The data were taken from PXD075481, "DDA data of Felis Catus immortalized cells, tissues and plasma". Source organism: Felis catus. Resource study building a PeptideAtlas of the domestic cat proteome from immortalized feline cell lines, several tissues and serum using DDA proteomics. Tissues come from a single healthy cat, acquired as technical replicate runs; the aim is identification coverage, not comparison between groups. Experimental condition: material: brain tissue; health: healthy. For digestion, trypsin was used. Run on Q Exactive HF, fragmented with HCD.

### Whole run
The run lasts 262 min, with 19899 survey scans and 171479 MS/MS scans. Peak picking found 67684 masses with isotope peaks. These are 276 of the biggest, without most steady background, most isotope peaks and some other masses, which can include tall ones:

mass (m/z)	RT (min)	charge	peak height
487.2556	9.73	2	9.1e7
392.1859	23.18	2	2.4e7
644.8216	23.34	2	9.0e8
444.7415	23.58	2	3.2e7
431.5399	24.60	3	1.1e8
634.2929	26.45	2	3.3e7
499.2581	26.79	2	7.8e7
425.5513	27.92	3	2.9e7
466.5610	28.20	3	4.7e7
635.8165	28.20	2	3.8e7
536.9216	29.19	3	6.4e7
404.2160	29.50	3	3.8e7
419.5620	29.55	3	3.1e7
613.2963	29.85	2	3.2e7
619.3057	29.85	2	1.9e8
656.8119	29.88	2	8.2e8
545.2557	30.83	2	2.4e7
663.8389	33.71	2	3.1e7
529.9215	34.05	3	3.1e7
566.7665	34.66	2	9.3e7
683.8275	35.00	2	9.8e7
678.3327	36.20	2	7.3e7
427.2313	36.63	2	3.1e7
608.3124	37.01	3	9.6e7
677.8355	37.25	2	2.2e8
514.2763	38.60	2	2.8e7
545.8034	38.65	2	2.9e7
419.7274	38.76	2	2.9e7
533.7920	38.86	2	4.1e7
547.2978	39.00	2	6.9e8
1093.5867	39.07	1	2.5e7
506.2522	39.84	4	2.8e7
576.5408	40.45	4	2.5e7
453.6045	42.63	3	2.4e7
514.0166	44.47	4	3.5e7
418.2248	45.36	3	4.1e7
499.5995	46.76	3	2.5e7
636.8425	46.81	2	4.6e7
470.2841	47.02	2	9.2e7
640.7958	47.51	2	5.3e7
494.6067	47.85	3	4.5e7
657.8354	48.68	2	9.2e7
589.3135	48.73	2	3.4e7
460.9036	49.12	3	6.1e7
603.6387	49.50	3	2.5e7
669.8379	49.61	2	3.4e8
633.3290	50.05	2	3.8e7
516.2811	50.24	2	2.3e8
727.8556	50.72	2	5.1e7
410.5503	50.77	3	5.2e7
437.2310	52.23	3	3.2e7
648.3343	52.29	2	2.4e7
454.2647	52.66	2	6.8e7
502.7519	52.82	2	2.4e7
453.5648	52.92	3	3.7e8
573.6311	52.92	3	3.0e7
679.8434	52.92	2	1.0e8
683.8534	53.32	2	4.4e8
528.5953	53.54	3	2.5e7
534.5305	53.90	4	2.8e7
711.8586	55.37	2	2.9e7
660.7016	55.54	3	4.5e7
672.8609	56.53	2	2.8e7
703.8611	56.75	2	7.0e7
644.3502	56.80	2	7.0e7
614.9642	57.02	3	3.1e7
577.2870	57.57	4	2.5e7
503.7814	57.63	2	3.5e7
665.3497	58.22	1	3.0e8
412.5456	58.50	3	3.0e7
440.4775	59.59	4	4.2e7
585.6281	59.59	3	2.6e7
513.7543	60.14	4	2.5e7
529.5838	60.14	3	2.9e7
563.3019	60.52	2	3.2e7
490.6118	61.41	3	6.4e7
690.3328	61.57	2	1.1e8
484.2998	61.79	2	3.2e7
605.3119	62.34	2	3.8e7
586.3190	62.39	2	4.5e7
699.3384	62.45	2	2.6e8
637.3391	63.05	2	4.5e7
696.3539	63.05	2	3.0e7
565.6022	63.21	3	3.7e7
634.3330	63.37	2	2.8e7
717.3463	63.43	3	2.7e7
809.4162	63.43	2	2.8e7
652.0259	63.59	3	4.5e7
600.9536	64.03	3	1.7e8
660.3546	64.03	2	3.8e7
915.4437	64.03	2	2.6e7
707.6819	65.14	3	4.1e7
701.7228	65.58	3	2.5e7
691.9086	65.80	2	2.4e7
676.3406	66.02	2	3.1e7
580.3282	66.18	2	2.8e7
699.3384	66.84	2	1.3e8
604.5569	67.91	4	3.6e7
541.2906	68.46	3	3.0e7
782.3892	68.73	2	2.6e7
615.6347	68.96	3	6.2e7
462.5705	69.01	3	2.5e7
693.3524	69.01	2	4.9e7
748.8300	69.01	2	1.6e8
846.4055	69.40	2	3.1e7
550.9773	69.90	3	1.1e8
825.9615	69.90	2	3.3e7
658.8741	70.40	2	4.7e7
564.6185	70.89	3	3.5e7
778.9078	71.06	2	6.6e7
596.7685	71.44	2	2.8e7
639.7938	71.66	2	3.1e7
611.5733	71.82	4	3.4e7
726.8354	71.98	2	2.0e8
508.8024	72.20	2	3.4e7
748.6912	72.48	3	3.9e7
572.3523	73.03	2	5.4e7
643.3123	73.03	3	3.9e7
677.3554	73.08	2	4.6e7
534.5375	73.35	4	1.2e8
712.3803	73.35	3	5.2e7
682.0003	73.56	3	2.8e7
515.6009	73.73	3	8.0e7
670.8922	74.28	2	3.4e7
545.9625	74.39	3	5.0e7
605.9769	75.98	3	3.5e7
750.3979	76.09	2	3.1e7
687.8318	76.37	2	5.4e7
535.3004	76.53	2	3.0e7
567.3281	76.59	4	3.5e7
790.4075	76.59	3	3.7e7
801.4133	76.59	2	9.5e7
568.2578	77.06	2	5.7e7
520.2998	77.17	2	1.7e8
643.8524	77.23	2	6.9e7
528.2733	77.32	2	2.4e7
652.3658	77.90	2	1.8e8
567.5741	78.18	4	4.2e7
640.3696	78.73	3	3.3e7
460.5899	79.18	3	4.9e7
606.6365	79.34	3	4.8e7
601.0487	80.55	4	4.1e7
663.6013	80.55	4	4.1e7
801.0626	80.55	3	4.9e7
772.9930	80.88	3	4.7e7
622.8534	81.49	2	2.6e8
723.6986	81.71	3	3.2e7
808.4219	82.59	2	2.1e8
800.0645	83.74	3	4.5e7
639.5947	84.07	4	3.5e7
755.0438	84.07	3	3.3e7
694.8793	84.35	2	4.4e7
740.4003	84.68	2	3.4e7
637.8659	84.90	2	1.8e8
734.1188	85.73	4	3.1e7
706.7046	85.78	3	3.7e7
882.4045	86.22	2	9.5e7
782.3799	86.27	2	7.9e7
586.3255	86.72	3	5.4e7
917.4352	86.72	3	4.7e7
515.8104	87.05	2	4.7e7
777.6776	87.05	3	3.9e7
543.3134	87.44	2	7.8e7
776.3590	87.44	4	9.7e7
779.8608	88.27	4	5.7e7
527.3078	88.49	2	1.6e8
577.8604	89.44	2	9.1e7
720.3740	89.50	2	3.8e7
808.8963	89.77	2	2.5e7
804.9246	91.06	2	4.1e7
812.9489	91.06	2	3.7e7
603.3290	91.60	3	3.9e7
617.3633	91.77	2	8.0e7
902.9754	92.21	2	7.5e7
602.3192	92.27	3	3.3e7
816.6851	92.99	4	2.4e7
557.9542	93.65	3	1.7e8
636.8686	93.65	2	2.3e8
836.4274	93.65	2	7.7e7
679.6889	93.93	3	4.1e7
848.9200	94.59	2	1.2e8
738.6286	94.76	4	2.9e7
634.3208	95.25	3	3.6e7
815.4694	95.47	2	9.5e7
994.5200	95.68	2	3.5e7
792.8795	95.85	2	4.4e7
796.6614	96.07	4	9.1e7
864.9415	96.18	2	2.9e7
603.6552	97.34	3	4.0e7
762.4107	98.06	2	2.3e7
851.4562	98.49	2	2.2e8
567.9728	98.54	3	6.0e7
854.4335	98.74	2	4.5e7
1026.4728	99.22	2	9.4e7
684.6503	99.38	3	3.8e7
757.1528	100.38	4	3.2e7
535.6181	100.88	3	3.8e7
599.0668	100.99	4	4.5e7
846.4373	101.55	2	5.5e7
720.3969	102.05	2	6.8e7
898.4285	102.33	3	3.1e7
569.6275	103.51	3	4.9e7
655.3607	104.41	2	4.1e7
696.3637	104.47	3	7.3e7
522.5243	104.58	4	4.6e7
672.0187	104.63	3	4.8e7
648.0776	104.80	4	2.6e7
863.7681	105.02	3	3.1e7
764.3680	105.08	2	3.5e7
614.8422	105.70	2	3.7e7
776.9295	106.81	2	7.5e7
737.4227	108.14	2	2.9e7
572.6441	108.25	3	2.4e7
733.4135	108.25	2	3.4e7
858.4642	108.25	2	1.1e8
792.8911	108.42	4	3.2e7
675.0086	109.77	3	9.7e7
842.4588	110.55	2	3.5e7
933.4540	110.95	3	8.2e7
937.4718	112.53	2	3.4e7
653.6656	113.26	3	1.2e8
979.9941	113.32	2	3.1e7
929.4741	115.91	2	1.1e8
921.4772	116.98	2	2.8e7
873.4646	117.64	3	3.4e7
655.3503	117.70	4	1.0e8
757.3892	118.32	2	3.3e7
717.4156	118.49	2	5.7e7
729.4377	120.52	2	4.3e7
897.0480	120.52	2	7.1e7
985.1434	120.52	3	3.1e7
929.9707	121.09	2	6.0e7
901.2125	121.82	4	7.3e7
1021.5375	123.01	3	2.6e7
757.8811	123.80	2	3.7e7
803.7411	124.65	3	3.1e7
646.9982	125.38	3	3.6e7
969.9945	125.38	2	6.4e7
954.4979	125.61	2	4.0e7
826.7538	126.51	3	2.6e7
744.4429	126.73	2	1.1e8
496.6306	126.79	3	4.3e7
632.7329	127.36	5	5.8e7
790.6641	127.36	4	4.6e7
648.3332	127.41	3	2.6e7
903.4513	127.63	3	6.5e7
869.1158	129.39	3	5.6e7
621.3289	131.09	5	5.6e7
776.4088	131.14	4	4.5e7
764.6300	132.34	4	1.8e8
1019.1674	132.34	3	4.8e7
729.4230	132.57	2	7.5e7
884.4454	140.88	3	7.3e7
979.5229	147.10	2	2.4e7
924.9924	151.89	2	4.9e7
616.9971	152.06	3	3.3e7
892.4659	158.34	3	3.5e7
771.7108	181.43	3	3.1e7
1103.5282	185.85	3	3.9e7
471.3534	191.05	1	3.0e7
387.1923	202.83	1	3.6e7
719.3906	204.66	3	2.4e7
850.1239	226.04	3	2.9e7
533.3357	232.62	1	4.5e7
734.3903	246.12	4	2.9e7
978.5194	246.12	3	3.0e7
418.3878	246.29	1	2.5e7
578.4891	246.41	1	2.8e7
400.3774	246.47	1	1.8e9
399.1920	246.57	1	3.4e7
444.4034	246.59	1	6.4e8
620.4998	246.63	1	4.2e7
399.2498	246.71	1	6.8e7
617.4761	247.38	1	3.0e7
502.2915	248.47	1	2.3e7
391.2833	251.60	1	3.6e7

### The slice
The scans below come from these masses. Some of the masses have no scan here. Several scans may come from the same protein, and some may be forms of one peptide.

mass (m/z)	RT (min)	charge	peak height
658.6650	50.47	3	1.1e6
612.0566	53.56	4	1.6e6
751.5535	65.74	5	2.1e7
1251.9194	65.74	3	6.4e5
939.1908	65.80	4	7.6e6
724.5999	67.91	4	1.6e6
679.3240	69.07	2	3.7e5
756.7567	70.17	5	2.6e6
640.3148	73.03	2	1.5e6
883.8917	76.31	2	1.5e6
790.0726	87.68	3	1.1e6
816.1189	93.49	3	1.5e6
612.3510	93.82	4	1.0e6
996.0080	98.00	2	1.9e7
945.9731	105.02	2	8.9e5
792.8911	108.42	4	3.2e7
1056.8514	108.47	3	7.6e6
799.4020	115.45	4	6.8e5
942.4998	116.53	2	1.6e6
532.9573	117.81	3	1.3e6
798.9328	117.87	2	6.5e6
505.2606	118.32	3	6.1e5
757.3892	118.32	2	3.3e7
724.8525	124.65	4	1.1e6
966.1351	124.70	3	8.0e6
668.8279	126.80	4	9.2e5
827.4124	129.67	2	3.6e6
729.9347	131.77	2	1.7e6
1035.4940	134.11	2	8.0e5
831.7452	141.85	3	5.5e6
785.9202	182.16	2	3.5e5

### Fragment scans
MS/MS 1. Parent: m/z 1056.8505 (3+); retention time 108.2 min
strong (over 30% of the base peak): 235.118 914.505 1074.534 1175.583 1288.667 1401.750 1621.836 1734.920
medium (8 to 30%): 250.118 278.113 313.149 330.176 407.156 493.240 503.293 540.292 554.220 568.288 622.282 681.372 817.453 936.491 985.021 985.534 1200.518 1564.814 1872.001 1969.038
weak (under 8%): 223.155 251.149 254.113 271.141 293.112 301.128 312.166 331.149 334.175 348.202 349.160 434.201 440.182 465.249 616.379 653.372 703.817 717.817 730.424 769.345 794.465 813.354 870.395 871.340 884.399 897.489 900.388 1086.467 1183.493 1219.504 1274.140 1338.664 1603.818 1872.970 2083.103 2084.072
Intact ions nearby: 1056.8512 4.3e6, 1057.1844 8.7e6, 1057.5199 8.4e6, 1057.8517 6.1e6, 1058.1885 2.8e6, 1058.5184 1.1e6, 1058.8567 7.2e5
Fragment ions: 503.29 = y5; 616.38 = y6 +L; 730.42 = y7 +N; 817.45 = y8 +S; 914.51 = y9 +P; 1074.53 = y10 +C[Carbamidomethyl]; 1175.58 = y11 +T; 1288.67 = y12 +L; 1401.75 = y13 +I; 1564.81 = y14 +Y; 1621.84 = y15 +G; 1734.92 = y16 +L; 936.49 = y17++ +H; 1969.04 = y18 +P; 985.02 = y18++; 1274.14 = y22++; 1338.66 = y23++ +E; 330.18 = b3 +SKN; 493.24 = b4 +Y; 622.28 = b5 +E; 769.35 = b6 +F; 900.39 = b7 +M; 1086.47 = b8 +W; 1200.52 = b9 +N; 717.82 = b11++ +PH; 884.40 = b14++ +LGY; 1603.82 = y15-H2O; 312.17 = b3-H2O; 313.15 = b3-NH3; 1183.49 = b9-NH3; 223.16 = int HL-CO; 235.12 = int PH; 250.12 = int NY-CO; 251.15 = int HL; 278.11 = int NY; 293.11 = int YE; 301.13 = int WN; 334.18 = int LGY; 348.20 = int PHL; 349.16 = int NPH; 407.16 = int NYE; 440.18 = int YEF; 568.29 = int PHLGY; 681.37 = int PHLGYI
ID: SKNYEFMWNPHLGYILTC[Carbamidomethyl]PSNLGTGLR (prob. 99%)

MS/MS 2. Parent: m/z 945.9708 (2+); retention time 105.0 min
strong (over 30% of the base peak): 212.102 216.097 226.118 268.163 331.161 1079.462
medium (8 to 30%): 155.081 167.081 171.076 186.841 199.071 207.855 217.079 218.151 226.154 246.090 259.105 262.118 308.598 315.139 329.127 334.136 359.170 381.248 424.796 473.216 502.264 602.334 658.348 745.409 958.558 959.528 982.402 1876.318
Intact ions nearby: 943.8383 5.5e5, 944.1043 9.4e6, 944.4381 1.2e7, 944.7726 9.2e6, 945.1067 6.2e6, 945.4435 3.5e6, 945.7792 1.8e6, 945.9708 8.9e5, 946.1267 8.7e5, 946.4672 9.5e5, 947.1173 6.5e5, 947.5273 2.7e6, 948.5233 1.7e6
Fragment ions: 982.40 = y8; 1079.46 = y9 +P; 268.16 = b3 +LPG; 381.25 = b4 +L
ID: LPGLLGNFPGPYEEEMK (prob. 90%)

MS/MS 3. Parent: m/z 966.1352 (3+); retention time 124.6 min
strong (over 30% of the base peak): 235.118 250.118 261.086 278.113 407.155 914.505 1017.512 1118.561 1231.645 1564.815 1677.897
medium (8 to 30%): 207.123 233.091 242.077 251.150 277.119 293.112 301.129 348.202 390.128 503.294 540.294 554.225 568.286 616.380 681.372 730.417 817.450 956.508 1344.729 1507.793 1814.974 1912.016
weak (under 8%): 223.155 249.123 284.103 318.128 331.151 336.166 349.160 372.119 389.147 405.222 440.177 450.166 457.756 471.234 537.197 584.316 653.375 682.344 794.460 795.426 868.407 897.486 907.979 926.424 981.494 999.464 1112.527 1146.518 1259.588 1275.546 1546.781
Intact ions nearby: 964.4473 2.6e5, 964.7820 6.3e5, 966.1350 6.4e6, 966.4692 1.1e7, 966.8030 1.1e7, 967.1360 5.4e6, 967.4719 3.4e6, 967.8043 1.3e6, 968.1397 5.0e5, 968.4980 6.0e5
Relative to scan 1, this peptide measures about 272.15 Da lighter. The peaks in common include that scan's y5, y6, y7, y8 and y9.
Fragment ions: 503.29 = y5; 616.38 = y6 +L; 730.42 = y7 +N; 817.45 = y8 +S; 914.51 = y9 +P; 457.76 = y9++; 1017.51 = y10 +C; 1118.56 = y11 +T; 1231.65 = y12 +L; 1344.73 = y13 +I; 1507.79 = y14 +Y; 1564.82 = y15 +G; 1677.90 = y16 +L; 907.98 = y17++ +H; 1912.02 = y18 +P; 956.51 = y18++; 278.11 = b2 +NY; 407.16 = b3 +E; 554.23 = b4 +F; 897.49 = y9-NH3; 261.09 = b2-NH3; 389.15 = b3-H2O; 390.13 = b3-NH3; 537.20 = b4-NH3; 250.12 = a2; 207.12 = int PH-CO; 223.16 = int HL-CO; 235.12 = int PH; 249.12 = int EF-CO; 251.15 = int HL; 277.12 = int EF; 293.11 = int YE; 301.13 = int WN; 318.13 = int MW; 348.20 = int PHL; 349.16 = int NPH; 405.22 = int PHLG; 471.23 = int HLGY; 568.29 = int PHLGY; 681.37 = int PHLGYI
ID: NYEFMWNPHLGYILTCPSNLGTGLR (prob. 99%)

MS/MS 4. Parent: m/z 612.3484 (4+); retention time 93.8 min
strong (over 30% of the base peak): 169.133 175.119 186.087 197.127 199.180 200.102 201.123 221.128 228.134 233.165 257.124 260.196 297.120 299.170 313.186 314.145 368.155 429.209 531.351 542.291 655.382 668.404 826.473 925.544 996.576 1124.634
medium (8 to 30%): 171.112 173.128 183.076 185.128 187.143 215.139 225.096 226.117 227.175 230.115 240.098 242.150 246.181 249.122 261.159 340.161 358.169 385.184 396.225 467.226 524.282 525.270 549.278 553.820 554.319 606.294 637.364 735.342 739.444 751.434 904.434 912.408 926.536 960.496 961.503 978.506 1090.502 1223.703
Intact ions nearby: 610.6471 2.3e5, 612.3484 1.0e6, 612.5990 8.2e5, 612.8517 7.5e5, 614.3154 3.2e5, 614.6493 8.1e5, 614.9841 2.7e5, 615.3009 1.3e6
Fragment ions: 260.20 = y2 +LK; 187.14 = y3++ +I; 531.35 = y5 +AS; 668.40 = y6 +H; 739.44 = y7 +A; 826.47 = y8 +S; 925.54 = y9 +V; 996.58 = y10 +A; 1124.63 = y11 +Q; 1223.70 = y12 +V; 215.14 = b2 +IT; 542.29 = b5 +QQA; 655.38 = b6 +I; 553.82 = y11-H2O++; 554.32 = y11-NH3++; 197.13 = b2-H2O; 524.28 = b5-H2O; 525.27 = b5-NH3; 637.36 = b6-H2O; 751.43 = b7-NH3; 171.11 = int AV; 173.13 = int SI-CO; 185.13 = int AI; 186.09 = int NA; 199.18 = int II-CO; 200.10 = int QA; 201.12 = int SI; 227.18 = int II; 228.13 = int VQ; 230.12 = int TQ; 242.15 = int AAV; 257.12 = int QQ; 299.17 = int AVQ; 313.19 = int QAI; 314.15 = int AQN; 340.16 = int TQQ-H2O; 358.17 = int TQQ; 385.18 = int AQNA; 429.21 = int TQQA
ID: ITQQAIIAQNAAVQAVSAHASILK (prob. 99%)

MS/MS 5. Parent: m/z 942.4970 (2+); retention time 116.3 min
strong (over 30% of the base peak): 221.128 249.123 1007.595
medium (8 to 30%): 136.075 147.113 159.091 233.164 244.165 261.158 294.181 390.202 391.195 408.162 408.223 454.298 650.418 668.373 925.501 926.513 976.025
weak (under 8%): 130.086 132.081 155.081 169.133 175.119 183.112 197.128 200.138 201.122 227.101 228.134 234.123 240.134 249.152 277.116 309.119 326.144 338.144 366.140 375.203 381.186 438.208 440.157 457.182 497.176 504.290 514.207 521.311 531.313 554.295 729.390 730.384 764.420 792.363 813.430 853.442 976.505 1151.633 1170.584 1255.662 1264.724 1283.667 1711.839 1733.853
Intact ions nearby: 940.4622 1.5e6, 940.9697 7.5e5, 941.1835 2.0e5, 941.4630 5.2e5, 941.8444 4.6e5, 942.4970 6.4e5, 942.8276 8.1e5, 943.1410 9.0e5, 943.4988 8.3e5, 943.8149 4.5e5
Fragment ions: 147.11 = y1 +K; 244.17 = y2 +P; 454.30 = y4 +PL; 650.42 = y6 +PV; 1007.60 = y9 +PPY; 504.29 = y9++; 1151.63 = y11 +GS; 1264.72 = y12 +L; 261.16 = b2 +LF; 390.20 = b3 +E; 130.09 = y1-NH3; 233.16 = a2; 294.18 = int PVP; 554.30 = int PPYPV; 136.08 = imm(Y)
ID: LFEMVLGSPPYPVPLPK (prob. 90%)

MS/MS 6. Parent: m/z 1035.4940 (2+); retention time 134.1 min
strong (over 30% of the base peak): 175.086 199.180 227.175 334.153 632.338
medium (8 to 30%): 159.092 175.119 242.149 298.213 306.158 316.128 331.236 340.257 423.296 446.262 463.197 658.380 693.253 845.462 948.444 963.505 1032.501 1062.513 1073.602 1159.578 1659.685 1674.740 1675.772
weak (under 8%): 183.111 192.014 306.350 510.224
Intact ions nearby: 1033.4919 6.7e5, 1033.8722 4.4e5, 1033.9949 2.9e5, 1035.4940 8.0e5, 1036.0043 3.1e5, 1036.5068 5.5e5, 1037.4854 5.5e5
Fragment ions: 331.24 = y3 +ALK; 446.26 = y4 +D; 632.34 = y5 +W; 845.46 = y7 +NV; 948.44 = y8 +C; 1062.51 = y9 +N; 1659.69 = y14; 227.18 = b2 +LL; 340.26 = b3 +L; 199.18 = a2; 242.15 = int LAG; 298.21 = int LLA; 159.09 = imm(W)
ID: LLLAGYDDFNCNVWDALK (prob. 99%)

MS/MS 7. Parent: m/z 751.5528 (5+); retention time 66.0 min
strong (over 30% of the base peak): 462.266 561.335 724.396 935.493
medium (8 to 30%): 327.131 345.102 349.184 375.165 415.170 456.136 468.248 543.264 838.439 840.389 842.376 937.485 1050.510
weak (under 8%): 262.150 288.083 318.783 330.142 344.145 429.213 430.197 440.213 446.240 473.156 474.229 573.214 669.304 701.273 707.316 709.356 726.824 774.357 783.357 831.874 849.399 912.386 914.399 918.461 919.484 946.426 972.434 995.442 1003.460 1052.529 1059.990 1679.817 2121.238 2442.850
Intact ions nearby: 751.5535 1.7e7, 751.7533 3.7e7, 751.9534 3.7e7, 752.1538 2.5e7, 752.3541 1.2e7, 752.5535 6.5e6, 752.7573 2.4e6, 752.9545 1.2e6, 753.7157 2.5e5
Fragment ions: 262.15 = y2 +SR; 349.18 = y3 +S; 462.27 = y4 +L; 561.34 = y5 +V; 724.40 = y6 +Y; 838.44 = y7 +N; 935.49 = y8 +P; 468.25 = y8++; 1050.51 = y9 +D; 415.17 = b4; 543.26 = b5 +K; 842.38 = b8 +PSD; 726.82 = b13++; 840.39 = b15++ +LN; 946.43 = b17++ +PD; 1059.99 = b19++ +NL; 918.46 = y8-NH3; 774.36 = b14-H2O++; 831.87 = b15-NH3++; 288.08 = int GDD; 327.13 = int NPD; 344.15 = int DDL; 345.10 = int GGDD; 375.17 = int PNY; 440.21 = int DLNP; 446.24 = int GYKP; 474.23 = int PNYV
ID: HGGYKPSDEHKTDLNPDNLQGGDDLDPNYVLSSR (prob. 99%)

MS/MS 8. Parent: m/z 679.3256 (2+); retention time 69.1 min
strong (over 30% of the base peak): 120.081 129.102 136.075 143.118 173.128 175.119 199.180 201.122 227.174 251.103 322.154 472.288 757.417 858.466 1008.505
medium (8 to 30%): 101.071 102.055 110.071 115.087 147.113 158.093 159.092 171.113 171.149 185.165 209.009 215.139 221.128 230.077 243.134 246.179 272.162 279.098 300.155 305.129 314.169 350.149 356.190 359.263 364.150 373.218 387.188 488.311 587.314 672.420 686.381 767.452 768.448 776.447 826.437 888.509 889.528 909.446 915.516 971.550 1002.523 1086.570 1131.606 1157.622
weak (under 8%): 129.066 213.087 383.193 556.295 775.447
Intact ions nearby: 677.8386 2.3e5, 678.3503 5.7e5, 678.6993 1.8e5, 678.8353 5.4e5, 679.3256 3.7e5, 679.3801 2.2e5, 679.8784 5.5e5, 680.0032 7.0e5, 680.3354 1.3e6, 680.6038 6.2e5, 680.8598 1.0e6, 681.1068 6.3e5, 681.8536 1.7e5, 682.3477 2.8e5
Fragment ions: 175.12 = y1 +R; 909.45 = y7; 1008.51 = y8 +V; 350.15 = b2 +WY; 158.09 = y1-NH3; 322.15 = a2; 101.07 = imm(Q); 136.08 = imm(Y); 159.09 = imm(W)
ID: WYVLQTNYDR (prob. 90%)
Likely interfering peptide: SLADLTAVDVPTR, 2+, precursor 679.36. Ions: 201.12 = b2; 272.16 = b3; 373.22 = y3; 387.19 = b4; 472.29 = y4; 587.31 = y5; 686.38 = y6; 757.42 = y7; 858.47 = y8; 971.55 = y9; 1157.62 = y11

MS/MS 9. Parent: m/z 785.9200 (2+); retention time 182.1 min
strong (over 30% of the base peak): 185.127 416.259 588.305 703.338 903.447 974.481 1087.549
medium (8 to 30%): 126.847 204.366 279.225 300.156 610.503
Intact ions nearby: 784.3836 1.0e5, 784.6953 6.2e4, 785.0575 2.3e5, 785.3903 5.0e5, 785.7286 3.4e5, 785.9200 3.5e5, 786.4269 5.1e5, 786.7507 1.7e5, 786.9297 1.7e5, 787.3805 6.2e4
Fragment ions: 416.26 = y4; 588.31 = y6 +GD; 703.34 = y7 +D; 903.45 = y9 +SL; 974.48 = y10 +A; 185.13 = b2 +LA
ID: LAVEALASLDGDLAGR (prob. 90%)

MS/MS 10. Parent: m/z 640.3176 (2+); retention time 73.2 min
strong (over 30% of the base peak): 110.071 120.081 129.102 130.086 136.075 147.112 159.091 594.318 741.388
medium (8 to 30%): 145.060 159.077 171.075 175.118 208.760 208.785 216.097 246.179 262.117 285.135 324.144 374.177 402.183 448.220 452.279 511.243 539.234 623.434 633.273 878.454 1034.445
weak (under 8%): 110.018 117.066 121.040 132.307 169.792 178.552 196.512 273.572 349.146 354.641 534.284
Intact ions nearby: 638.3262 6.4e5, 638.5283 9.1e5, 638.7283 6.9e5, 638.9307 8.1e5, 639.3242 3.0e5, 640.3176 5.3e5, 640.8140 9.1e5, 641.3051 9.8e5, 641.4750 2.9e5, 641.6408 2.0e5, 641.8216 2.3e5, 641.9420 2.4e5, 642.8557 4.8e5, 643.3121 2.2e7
Fragment ions: 147.11 = y1 +K; 246.18 = y2 +V; 594.32 = y5 +SFN; 741.39 = y6 +F; 878.45 = y7 +H; 145.06 = b2 +SG; 216.10 = b3 +A; 539.23 = b5 +WH; 1034.45 = b9; 129.10 = y1-H2O; 130.09 = y1-NH3; 117.07 = a2; 511.24 = a5; 262.12 = int FN; 285.14 = int HF; 324.14 = int WH; 448.22 = int SFNV; 110.07 = imm(H); 120.08 = imm(F); 159.09 = imm(W)
ID: SGAWHFSFNVK (prob. 99%)

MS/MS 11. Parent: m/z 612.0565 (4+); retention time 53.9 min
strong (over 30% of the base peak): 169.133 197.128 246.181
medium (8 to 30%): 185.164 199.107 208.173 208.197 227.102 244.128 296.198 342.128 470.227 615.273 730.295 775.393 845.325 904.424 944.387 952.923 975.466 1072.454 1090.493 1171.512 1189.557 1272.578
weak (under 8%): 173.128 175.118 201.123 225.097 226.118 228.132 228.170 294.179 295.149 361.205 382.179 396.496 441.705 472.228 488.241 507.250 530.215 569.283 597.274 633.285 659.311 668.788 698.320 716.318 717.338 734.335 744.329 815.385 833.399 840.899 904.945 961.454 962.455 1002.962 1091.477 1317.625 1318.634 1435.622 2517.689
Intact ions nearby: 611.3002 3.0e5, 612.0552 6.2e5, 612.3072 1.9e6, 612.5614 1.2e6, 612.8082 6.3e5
Fragment ions: 246.18 = y2 +VK; 361.21 = y3 +D; 775.39 = y6 +ERE; 904.42 = y7 +E; 975.47 = y8 +A; 488.24 = y8++; 1090.49 = y9 +D; 1189.56 = y10 +V; 1317.63 = y11 +Q; 659.31 = y11++; 840.90 = y14++ +YTV; 904.95 = y15++ +K; 962.46 = y16++ +D; 717.34 = y18+++ +PE; 197.13 = b2 +VP; 296.20 = b3 +V; 228.17 = y2-H2O; 472.23 = y4-H2O; 169.13 = a2; 173.13 = int TV-CO; 199.11 = int PE-CO; 201.12 = int TV; 227.10 = int PE; 228.13 = int VQ; 244.13 = int DK; 294.18 = int PVP; 342.13 = int PED; 530.22 = int ERED; 633.29 = int PEDKY; 734.34 = int PEDKYT; 1318.63 = y11 iso1
ID: VPVPEDKYTVQVDAEEREDVK (prob. 99%)

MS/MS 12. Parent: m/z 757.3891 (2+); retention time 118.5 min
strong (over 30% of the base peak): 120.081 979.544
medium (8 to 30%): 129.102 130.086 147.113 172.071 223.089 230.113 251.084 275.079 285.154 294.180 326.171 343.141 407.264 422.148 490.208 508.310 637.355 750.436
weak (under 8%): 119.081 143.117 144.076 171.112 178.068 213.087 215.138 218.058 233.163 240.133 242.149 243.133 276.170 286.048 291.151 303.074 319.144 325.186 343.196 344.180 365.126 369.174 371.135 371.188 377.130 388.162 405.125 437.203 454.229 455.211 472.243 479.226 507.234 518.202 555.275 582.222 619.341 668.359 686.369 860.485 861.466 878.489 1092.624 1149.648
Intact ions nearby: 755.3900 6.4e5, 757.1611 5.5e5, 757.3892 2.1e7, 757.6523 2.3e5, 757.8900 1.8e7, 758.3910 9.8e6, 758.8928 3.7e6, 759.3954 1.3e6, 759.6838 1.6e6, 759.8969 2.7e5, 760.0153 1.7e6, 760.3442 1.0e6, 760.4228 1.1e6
Fragment ions: 147.11 = y1 +K; 294.18 = y2 +F; 407.26 = y3 +L; 508.31 = y4 +T; 637.36 = y5 +E; 750.44 = y6 +I; 878.49 = y7 +Q; 979.54 = y8 +T; 1092.62 = y9 +L; 1149.65 = y10 +G; 251.08 = b2 +FC; 365.13 = b3 +N; 422.15 = b4 +G; 129.10 = y1-H2O; 130.09 = y1-NH3; 276.17 = y2-H2O; 619.34 = y5-H2O; 860.49 = y7-H2O; 861.47 = y7-NH3; 405.13 = b4-NH3; 518.20 = b5-NH3; 223.09 = a2; 143.12 = int GL-CO; 144.08 = int NG-CO; 171.11 = int GL; 172.07 = int NG; 215.14 = int LT; 218.06 = int CN; 230.11 = int TQ; 242.15 = int QI; 243.13 = int IE; 275.08 = int CNG; 285.15 = int NGL; 325.19 = int LTQ-H2O; 326.17 = int IET-H2O; 343.20 = int LTQ; 344.18 = int IET; 371.19 = int QIE; 388.16 = int CNGL; 120.08 = imm(F)
ID: FCNGLTQIETLFK (prob. 99%)

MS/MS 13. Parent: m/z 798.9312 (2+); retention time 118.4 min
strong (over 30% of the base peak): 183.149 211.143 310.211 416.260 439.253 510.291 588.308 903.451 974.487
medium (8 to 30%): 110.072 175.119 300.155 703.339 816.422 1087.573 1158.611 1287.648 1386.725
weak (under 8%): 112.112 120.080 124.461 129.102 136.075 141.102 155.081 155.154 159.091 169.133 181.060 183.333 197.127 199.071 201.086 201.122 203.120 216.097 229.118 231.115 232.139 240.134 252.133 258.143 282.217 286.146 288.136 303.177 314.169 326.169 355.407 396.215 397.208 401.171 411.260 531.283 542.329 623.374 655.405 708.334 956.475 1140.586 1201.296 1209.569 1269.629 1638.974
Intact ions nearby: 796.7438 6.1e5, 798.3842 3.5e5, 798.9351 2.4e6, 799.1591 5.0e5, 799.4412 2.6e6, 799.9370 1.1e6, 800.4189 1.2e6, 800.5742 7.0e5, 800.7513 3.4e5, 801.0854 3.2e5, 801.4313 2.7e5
Against scan 9, this peptide measures about 26.02 Da heavier. The peaks in common include that scan's y4, y6, y7, y9 and y10. Moved by the same mass: scan 9's b2 to 211.14.
Fragment ions: 175.12 = y1 +R; 232.14 = y2 +G; 303.18 = y3 +A; 416.26 = y4 +L; 531.28 = y5 +D; 588.31 = y6 +G; 703.34 = y7 +D; 816.42 = y8 +L; 903.45 = y9 +S; 974.49 = y10 +A; 1087.57 = y11 +L; 1158.61 = y12 +A; 1287.65 = y13 +E; 1386.73 = y14 +V; 211.14 = b2 +[Delta:H(2)C(2)]-LA; 310.21 = b3 +V; 439.25 = b4 +E; 510.29 = b5 +A; 623.37 = b6 +L; 956.48 = y10-H2O; 1269.63 = y13-H2O; 112.11 = a1; 183.15 = a2; 282.22 = a3; 411.26 = a4; 201.09 = int EA; 201.12 = int SL; 229.12 = int VE; 300.16 = int AVE; 314.17 = int EAL
ID: [Delta:H(2)C(2)]-LAVEALASLDGDLAGR (prob. 90%)

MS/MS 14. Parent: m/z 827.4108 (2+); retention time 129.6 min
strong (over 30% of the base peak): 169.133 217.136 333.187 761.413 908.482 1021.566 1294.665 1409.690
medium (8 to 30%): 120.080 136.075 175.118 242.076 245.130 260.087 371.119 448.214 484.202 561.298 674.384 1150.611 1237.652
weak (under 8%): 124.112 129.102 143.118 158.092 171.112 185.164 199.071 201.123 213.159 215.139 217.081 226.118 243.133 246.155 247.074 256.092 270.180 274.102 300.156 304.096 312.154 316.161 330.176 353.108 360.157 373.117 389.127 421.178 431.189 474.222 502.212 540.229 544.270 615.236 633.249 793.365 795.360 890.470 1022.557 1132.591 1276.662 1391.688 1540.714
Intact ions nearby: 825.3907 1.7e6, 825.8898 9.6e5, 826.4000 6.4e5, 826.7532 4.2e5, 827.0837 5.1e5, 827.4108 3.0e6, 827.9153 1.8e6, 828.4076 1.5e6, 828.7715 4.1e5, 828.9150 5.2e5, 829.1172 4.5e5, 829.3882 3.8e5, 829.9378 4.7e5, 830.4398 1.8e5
Fragment ions: 175.12 = y1 +R; 246.16 = y2 +A; 333.19 = y3 +S; 448.21 = y4 +D; 561.30 = y5 +L; 674.38 = y6 +L; 761.41 = y7 +S; 908.48 = y8 +F; 1021.57 = y9 +I; 1150.61 = y10 +E; 1237.65 = y11 +S; 1294.67 = y12 +G; 1409.69 = y13 +D; 1540.71 = y14 +M; 245.13 = b2 +LM; 360.16 = b3 +D; 633.25 = b6 +GSE; 158.09 = y1-NH3; 316.16 = y3-NH3; 431.19 = y4-NH3; 544.27 = y5-NH3; 890.47 = y8-H2O; 1132.59 = y10-H2O; 1276.66 = y12-H2O; 1391.69 = y13-H2O; 615.24 = b6-H2O; 217.14 = a2; 199.07 = int SE-H2O; 201.12 = int SL; 215.14 = int EI-CO; 217.08 = int SE; 242.08 = int DGS-H2O; 243.13 = int EI; 247.07 = int MD; 256.09 = int GSE-H2O; 260.09 = int DGS; 274.10 = int GSE; 304.10 = int MDG; 389.13 = int DGSE; 120.08 = imm(F)
ID: LMDGSEIFSLLDSAR (prob. 99%)

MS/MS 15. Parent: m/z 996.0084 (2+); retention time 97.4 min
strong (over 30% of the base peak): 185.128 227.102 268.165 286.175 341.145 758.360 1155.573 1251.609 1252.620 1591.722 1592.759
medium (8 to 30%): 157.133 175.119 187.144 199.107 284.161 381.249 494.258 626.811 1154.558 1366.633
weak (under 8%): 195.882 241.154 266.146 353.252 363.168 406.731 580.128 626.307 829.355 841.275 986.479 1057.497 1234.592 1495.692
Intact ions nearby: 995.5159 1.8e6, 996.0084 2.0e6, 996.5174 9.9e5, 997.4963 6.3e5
Fragment ions: 175.12 = y1 +R; 758.36 = y5; 1057.50 = y8 +AID; 1154.56 = y9 +P; 1251.61 = y10 +P; 626.31 = y10++; 185.13 = b2 +LA; 286.18 = b3 +T; 1234.59 = y10-NH3; 268.17 = b3-H2O; 381.25 = b4-H2O; 157.13 = a2; 199.11 = int PE-CO; 227.10 = int PE; 341.15 = int PEN; 494.26 = int PPAID; 626.81 = y10++ iso1; 1252.62 = y10 iso1
ID: LATLPENPPAIDWAYYR selected as M+1 (prob. 70%); LATLPEN[Deamidated]PPAIDWAYYR (prob. 20%)

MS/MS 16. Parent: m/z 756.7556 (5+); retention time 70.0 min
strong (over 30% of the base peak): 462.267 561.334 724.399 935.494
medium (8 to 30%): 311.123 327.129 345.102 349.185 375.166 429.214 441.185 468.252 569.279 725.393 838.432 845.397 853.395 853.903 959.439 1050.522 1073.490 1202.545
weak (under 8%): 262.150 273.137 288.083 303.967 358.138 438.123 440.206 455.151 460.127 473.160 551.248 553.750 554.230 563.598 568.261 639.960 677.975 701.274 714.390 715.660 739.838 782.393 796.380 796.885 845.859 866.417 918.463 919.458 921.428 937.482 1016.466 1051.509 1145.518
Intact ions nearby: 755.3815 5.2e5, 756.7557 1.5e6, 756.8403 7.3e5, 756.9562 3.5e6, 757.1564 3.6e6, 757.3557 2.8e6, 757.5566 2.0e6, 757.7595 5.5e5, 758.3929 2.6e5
Compared with scan 7, this peptide measures about 26.01 Da heavier. The peaks in common include scan 7's y3, y4, y5, y6, y7, y8, y8++ and y9. Moved by the same mass, divided by the ion's charge: scan 7's b4 to 441.19, b5 to 569.28, b13++ to 739.84, b15++ to 853.40, b17++ to 959.44.
Fragment ions: 262.15 = y2 +SR; 349.19 = y3 +S; 462.27 = y4 +L; 561.33 = y5 +V; 724.40 = y6 +Y; 838.43 = y7 +N; 935.49 = y8 +P; 468.25 = y8++; 1050.52 = y9 +D; 441.19 = b4; 569.28 = b5 +K; 739.84 = b13++; 796.38 = b14++ +L; 853.40 = b15++ +N; 959.44 = b17++ +PD; 639.96 = b17+++; 1016.47 = b18++ +N; 677.98 = b18+++; 715.66 = b19+++ +L; 1202.55 = b33+++; 918.46 = y8-NH3; 866.42 = y16-NH3++; 288.08 = int GDD; 327.13 = int NPD; 345.10 = int GGDD; 358.14 = int QGGD; 375.17 = int PNY; 796.89 = b14++ iso1; 853.90 = b15++ iso1
ID: [Delta:H(2)C(2)]-HGGYKPSDEHKTDLNPDNLQGGDDLDPNYVLSSR (prob. 80%)

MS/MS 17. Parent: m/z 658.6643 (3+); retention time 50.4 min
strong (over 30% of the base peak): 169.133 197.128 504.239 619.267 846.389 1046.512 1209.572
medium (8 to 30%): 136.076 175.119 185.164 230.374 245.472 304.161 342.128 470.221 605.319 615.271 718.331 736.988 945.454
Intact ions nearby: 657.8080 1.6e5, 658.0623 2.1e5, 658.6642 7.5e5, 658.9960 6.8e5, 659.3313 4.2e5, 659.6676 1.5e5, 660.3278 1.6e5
Compared with scan 11, the neutral mass is about 471.23 Da lighter. Recurring here: that scan's b2. Moved by the same mass: scan 11's y6 to 304.16 (y2 here), y8 to 504.24 (y4 here), y9 to 619.27 (y5 here), y10 to 718.33 (y6 here), y11 to 846.39 (y7 here).
Fragment ions: 175.12 = y1 +R; 304.16 = y2 +E; 504.24 = y4 +AE; 619.27 = y5 +D; 718.33 = y6 +V; 846.39 = y7 +Q; 945.45 = y8 +V; 1046.51 = y9 +T; 1209.57 = y10 +Y; 197.13 = b2 +VP; 169.13 = a2; 342.13 = int PED; 470.22 = int PEDK; 136.08 = imm(Y)
ID: VPVPEDKYTVQVDAEER (prob. 99%)

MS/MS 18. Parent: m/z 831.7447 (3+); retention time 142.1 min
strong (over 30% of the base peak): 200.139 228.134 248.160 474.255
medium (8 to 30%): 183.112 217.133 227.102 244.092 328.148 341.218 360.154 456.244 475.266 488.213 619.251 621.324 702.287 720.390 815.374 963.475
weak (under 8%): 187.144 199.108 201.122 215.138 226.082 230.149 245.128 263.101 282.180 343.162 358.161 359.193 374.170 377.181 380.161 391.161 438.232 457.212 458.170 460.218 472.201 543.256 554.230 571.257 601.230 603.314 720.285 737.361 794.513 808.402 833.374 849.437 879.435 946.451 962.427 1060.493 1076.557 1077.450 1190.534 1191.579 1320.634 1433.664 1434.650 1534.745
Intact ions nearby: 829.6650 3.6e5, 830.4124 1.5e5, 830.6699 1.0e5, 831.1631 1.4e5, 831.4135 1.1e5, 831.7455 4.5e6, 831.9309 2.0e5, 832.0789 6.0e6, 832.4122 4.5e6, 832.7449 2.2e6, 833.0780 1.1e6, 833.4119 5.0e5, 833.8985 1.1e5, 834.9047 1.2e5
Fragment ions: 248.16 = y2 +TK; 474.26 = y4 +PE; 621.32 = y5 +F; 720.39 = y6 +V; 849.44 = y7 +E; 963.48 = y8 +N; 1076.56 = y9 +L; 1191.58 = y10 +D; 1320.63 = y11 +E; 1534.75 = y13 +TI; 228.13 = b2 +NI; 341.22 = b3 +I; 230.15 = y2-H2O; 359.19 = y3-H2O; 456.24 = y4-H2O; 603.31 = y5-H2O; 946.45 = y8-NH3; 200.14 = a2; 187.14 = int TI-CO; 199.11 = int PE-CO; 215.14 = int TI; 217.13 = int PF-CO; 227.10 = int PE; 244.09 = int DQ; 245.13 = int PF; 263.10 = int FD; 328.15 = int PET; 343.16 = int DLN; 358.16 = int IED; 360.15 = int PFD; 374.17 = int FPE; 391.16 = int FDQ; 472.20 = int EDLN; 488.21 = int PFDQ; 619.25 = int PFDQM
ID: NIIPFDQMTIEDLNEVFPETK (prob. 99%)

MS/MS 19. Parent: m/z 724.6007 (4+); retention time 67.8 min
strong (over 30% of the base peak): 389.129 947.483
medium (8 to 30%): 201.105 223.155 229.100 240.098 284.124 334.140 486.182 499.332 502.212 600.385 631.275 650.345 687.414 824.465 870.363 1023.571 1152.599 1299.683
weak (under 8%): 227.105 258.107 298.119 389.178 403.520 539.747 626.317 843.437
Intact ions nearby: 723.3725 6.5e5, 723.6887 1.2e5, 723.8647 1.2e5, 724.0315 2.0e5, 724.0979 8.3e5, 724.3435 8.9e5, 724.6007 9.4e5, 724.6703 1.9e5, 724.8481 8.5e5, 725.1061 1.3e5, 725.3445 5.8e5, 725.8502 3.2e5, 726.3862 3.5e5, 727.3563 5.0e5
Fragment ions: 499.33 = y4; 600.39 = y5 +T; 687.41 = y6 +S; 824.47 = y7 +H; 1023.57 = y10 +GAA; 1152.60 = y11 +E; 1299.68 = y12 +F; 650.35 = y12++; 284.12 = b3 +GPE; 240.10 = int EGA-H2O; 258.11 = int EGA; 334.14 = int FEG; 389.13 = int SGED; 486.18 = int PSGED
ID: GPEPSGEDQQQALEQFEGAAHSTPVRK selected as M+2 (prob. 80%)

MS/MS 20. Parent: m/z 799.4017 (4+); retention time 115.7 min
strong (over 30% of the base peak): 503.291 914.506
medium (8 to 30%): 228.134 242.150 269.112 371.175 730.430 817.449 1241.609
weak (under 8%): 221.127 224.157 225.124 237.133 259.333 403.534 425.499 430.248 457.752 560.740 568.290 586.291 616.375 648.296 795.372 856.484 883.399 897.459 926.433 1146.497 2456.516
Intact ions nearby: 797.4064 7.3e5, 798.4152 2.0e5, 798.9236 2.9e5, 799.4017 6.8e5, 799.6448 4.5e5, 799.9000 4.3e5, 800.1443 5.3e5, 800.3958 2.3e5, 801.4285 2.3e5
Fragment ions: 503.29 = y5; 616.38 = y6 +L; 730.43 = y7 +N; 817.45 = y8 +S; 914.51 = y9 +P; 457.75 = y9++; 242.15 = b2 +[Delta:H(2)C(2)]-SK; 648.30 = b5 +NYE; 795.37 = b6 +F; 225.12 = b2-NH3; 228.13 = int NL; 568.29 = int PHLGY
ID: [Delta:H(2)C(2)]-SKNYEFMWNPHLGYILTC[Carbamidomethyl]PSNLGTGLR (prob. 35%)

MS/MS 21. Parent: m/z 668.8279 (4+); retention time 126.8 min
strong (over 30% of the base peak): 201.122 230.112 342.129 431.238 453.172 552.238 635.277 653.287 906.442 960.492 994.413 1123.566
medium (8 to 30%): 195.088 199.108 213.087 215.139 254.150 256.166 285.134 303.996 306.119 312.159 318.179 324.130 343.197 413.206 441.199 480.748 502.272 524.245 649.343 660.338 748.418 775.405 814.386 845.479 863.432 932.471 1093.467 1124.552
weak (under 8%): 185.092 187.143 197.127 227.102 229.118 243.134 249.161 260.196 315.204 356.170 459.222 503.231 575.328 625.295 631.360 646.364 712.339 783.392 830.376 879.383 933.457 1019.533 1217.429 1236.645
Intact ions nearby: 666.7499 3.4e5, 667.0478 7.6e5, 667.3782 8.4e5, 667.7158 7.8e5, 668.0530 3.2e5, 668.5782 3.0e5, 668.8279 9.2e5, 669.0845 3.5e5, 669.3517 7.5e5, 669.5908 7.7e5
Fragment ions: 431.24 = y3 +HFK; 502.27 = y4 +A; 649.34 = y5 +F; 748.42 = y6 +V; 863.43 = y7 +D; 960.49 = y8 +P; 480.75 = y8++; 1123.57 = y9 +Y; 1236.65 = y10 +I; 783.39 = y21+++; 195.09 = b2 +HG; 324.13 = b3 +E; 453.17 = b4 +E; 552.24 = b5 +V; 653.29 = b6 +T; 879.38 = b8 +PE; 994.41 = b9 +D; 1093.47 = b10 +V; 306.12 = b3-H2O; 635.28 = b6-H2O; 524.25 = a5; 625.30 = a6; 185.09 = int PD-CO; 199.11 = int TP; 201.12 = int VT; 213.09 = int PD; 227.10 = int PE; 229.12 = int EV; 230.11 = int SAA; 256.17 = int AAI; 285.13 = int HF; 318.18 = int VFA; 342.13 = int PED; 343.20 = int LSAA; 356.17 = int FAH; 441.20 = int PEDV; 459.22 = int PDVF
ID: HGEEVTPEDVLSAAIYPDVFAHFK selected as M+1 (prob. 99%)

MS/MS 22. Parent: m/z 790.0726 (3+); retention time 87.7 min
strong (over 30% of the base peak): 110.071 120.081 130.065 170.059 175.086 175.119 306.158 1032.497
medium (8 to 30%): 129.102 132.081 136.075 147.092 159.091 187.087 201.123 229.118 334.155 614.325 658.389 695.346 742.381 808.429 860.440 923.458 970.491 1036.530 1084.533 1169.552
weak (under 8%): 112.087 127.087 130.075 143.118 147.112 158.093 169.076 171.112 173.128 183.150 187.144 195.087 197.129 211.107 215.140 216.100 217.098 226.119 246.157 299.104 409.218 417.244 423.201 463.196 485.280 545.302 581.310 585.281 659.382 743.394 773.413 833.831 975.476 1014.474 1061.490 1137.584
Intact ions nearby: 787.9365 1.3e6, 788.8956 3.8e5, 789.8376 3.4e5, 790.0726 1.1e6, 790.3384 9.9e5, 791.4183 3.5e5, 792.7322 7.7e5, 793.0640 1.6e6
Fragment ions: 175.12 = y1 +R; 246.16 = y2 +A; 409.22 = y3 +Y; 581.31 = y5 +TA; 695.35 = y6 +N; 808.43 = y7 +I; 923.46 = y8 +D; 1036.53 = y9 +L; 1137.58 = y10 +T; 485.28 = b4; 614.33 = b5 +E; 742.38 = b6 +Q; 970.49 = b8 +ID; 1084.53 = b9 +N; 158.09 = y1-NH3; 127.09 = b2-NH3++; 112.09 = imm(R-NH3); 120.08 = imm(F); 136.08 = imm(Y)
ID: RLSQEQIDNFTLDINTAYAR (prob. 99%)

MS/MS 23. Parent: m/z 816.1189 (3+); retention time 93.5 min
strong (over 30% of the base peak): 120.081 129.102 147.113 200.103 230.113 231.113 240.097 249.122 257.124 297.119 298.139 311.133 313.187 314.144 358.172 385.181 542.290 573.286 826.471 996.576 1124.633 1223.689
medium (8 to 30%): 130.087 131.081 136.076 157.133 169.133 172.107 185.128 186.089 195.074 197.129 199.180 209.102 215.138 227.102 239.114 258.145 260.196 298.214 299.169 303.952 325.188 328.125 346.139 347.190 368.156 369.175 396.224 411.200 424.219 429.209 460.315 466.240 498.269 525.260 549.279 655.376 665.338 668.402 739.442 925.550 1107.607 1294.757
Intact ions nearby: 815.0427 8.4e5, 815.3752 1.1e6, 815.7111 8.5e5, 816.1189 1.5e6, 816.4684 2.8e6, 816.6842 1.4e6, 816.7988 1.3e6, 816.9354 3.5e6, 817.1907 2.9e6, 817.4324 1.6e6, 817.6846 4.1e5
Same neutral mass as scan 4, at another charge and at about the same time. Recurring here: that scan's b6, y2, y6, y7, y8, y9, y10 and y11.
Fragment ions: 147.11 = y1 +K; 260.20 = y2 +L; 460.32 = y4 +SI; 668.40 = y6 +HA; 739.44 = y7 +A; 826.47 = y8 +S; 925.55 = y9 +V; 996.58 = y10 +A; 1124.63 = y11 +Q; 1294.76 = y13 +AV; 215.14 = b2 +IT; 542.29 = b5 +QQA; 655.38 = b6 +I; 1223.69 = b12; 129.10 = y1-H2O; 130.09 = y1-NH3; 1107.61 = y11-NH3; 197.13 = b2-H2O; 325.19 = b3-H2O; 525.26 = b5-NH3; 257.12 = int NAA; 258.15 = int AVS; 298.21 = int AII; 299.17 = int AVQ; 313.19 = int QAI; 314.14 = int AQN; 358.17 = int TQQ; 385.18 = int AQNA; 429.21 = int TQQA
ID: ITQQAIIAQNAAVQAVSAHASILK (prob. 90%)

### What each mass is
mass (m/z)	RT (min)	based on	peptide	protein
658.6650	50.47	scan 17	VPVPEDKYTVQVDAEER	ATP5PD
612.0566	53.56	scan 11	VPVPEDKYTVQVDAEEREDVK	ATP5PD
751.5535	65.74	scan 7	HGGYKPSDEHKTDLNPDNLQGGDDLDPNYVLSSR	CKB
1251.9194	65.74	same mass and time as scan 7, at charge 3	HGGYKPSDEHKTDLNPDNLQGGDDLDPNYVLSSR	CKB
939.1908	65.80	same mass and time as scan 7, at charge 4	HGGYKPSDEHKTDLNPDNLQGGDDLDPNYVLSSR	CKB
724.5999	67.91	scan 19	GPEPSGEDQQQALEQFEGAAHSTPVRK selected as M+2 (uncertain)	EPB41L3, if the peptide is right
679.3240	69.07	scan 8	WYVLQTNYDR	ASAH1
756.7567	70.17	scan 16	[Delta:H(2)C(2)]-HGGYKPSDEHKTDLNPDNLQGGDDLDPNYVLSSR (uncertain)	CKB, if the peptide is right
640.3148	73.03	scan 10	SGAWHFSFNVK	EPB41L3
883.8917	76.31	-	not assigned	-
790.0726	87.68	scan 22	RLSQEQIDNFTLDINTAYAR	IMMT
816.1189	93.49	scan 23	ITQQAIIAQNAAVQAVSAHASILK	IMMT
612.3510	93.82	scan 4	ITQQAIIAQNAAVQAVSAHASILK	IMMT
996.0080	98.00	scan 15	LATLPENPPAIDWAYYR selected as M+1 (uncertain)	ATP5PD
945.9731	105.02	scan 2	LPGLLGNFPGPYEEEMK	ASAH1
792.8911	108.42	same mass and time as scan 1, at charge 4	SKNYEFMWNPHLGYILTC[Carbamidomethyl]PSNLGTGLR	CKB
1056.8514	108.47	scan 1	SKNYEFMWNPHLGYILTC[Carbamidomethyl]PSNLGTGLR	CKB
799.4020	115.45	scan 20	[Delta:H(2)C(2)]-SKNYEFMWNPHLGYILTC[Carbamidomethyl]PSNLGTGLR (only a guess)	CKB, if the peptide is right
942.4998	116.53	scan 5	LFEMVLGSPPYPVPLPK	IMMT
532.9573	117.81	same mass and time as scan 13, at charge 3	[Delta:H(2)C(2)]-LAVEALASLDGDLAGR	CKB
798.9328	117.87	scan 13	[Delta:H(2)C(2)]-LAVEALASLDGDLAGR	CKB
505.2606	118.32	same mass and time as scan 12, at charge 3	FCNGLTQIETLFK	CKB
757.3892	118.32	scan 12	FCNGLTQIETLFK	CKB
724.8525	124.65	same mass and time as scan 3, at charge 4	NYEFMWNPHLGYILTCPSNLGTGLR	CKB
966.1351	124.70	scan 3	NYEFMWNPHLGYILTCPSNLGTGLR	CKB
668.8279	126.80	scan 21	HGEEVTPEDVLSAAIYPDVFAHFK selected as M+1	pyruvate carboxylase (A0ABI8ASF2)
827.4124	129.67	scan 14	LMDGSEIFSLLDSAR	EPB41L3
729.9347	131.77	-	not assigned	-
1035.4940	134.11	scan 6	LLLAGYDDFNCNVWDALK	GNB1
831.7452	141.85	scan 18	NIIPFDQMTIEDLNEVFPETK	ATP5PD
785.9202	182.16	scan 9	LAVEALASLDGDLAGR	CKB

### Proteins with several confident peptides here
- Scans 1, 3, 7, 9, 12 and 13: 5 peptides of Creatine kinase B-type (CKB, A0ABI7XBY7). These scans cover residues 180-213, 240-255 and 336-375 of its 464 residues. Scans 16 and 20 may belong here too.
- Scans 2 and 8: 2 peptides of Acid ceramidase (ASAH1, A0ABI7WUS1). These scans cover residues 135-151 and 348-357 of its 429 residues.
- Scans 4, 5, 22 and 23: 3 peptides of MICOS complex subunit MIC60 (IMMT, A0ABI7VZU1). These scans cover residues 85-101, 233-256 and 525-544 of its 757 residues.
- Scans 10 and 14: 2 peptides of FERM domain-containing protein (EPB41L3, A0ABI7W948). These scans cover residues 200-210 and 1134-1148 of its 1434 residues. Scan 19 may belong here too.
- Scans 11, 15, 17 and 18: 4 peptides of ATP synthase subunit d, mitochondrial (ATP5PD, A0ABI8AKQ6). These scans cover residues 42-58, 79-99 and 172-192 of its 209 residues.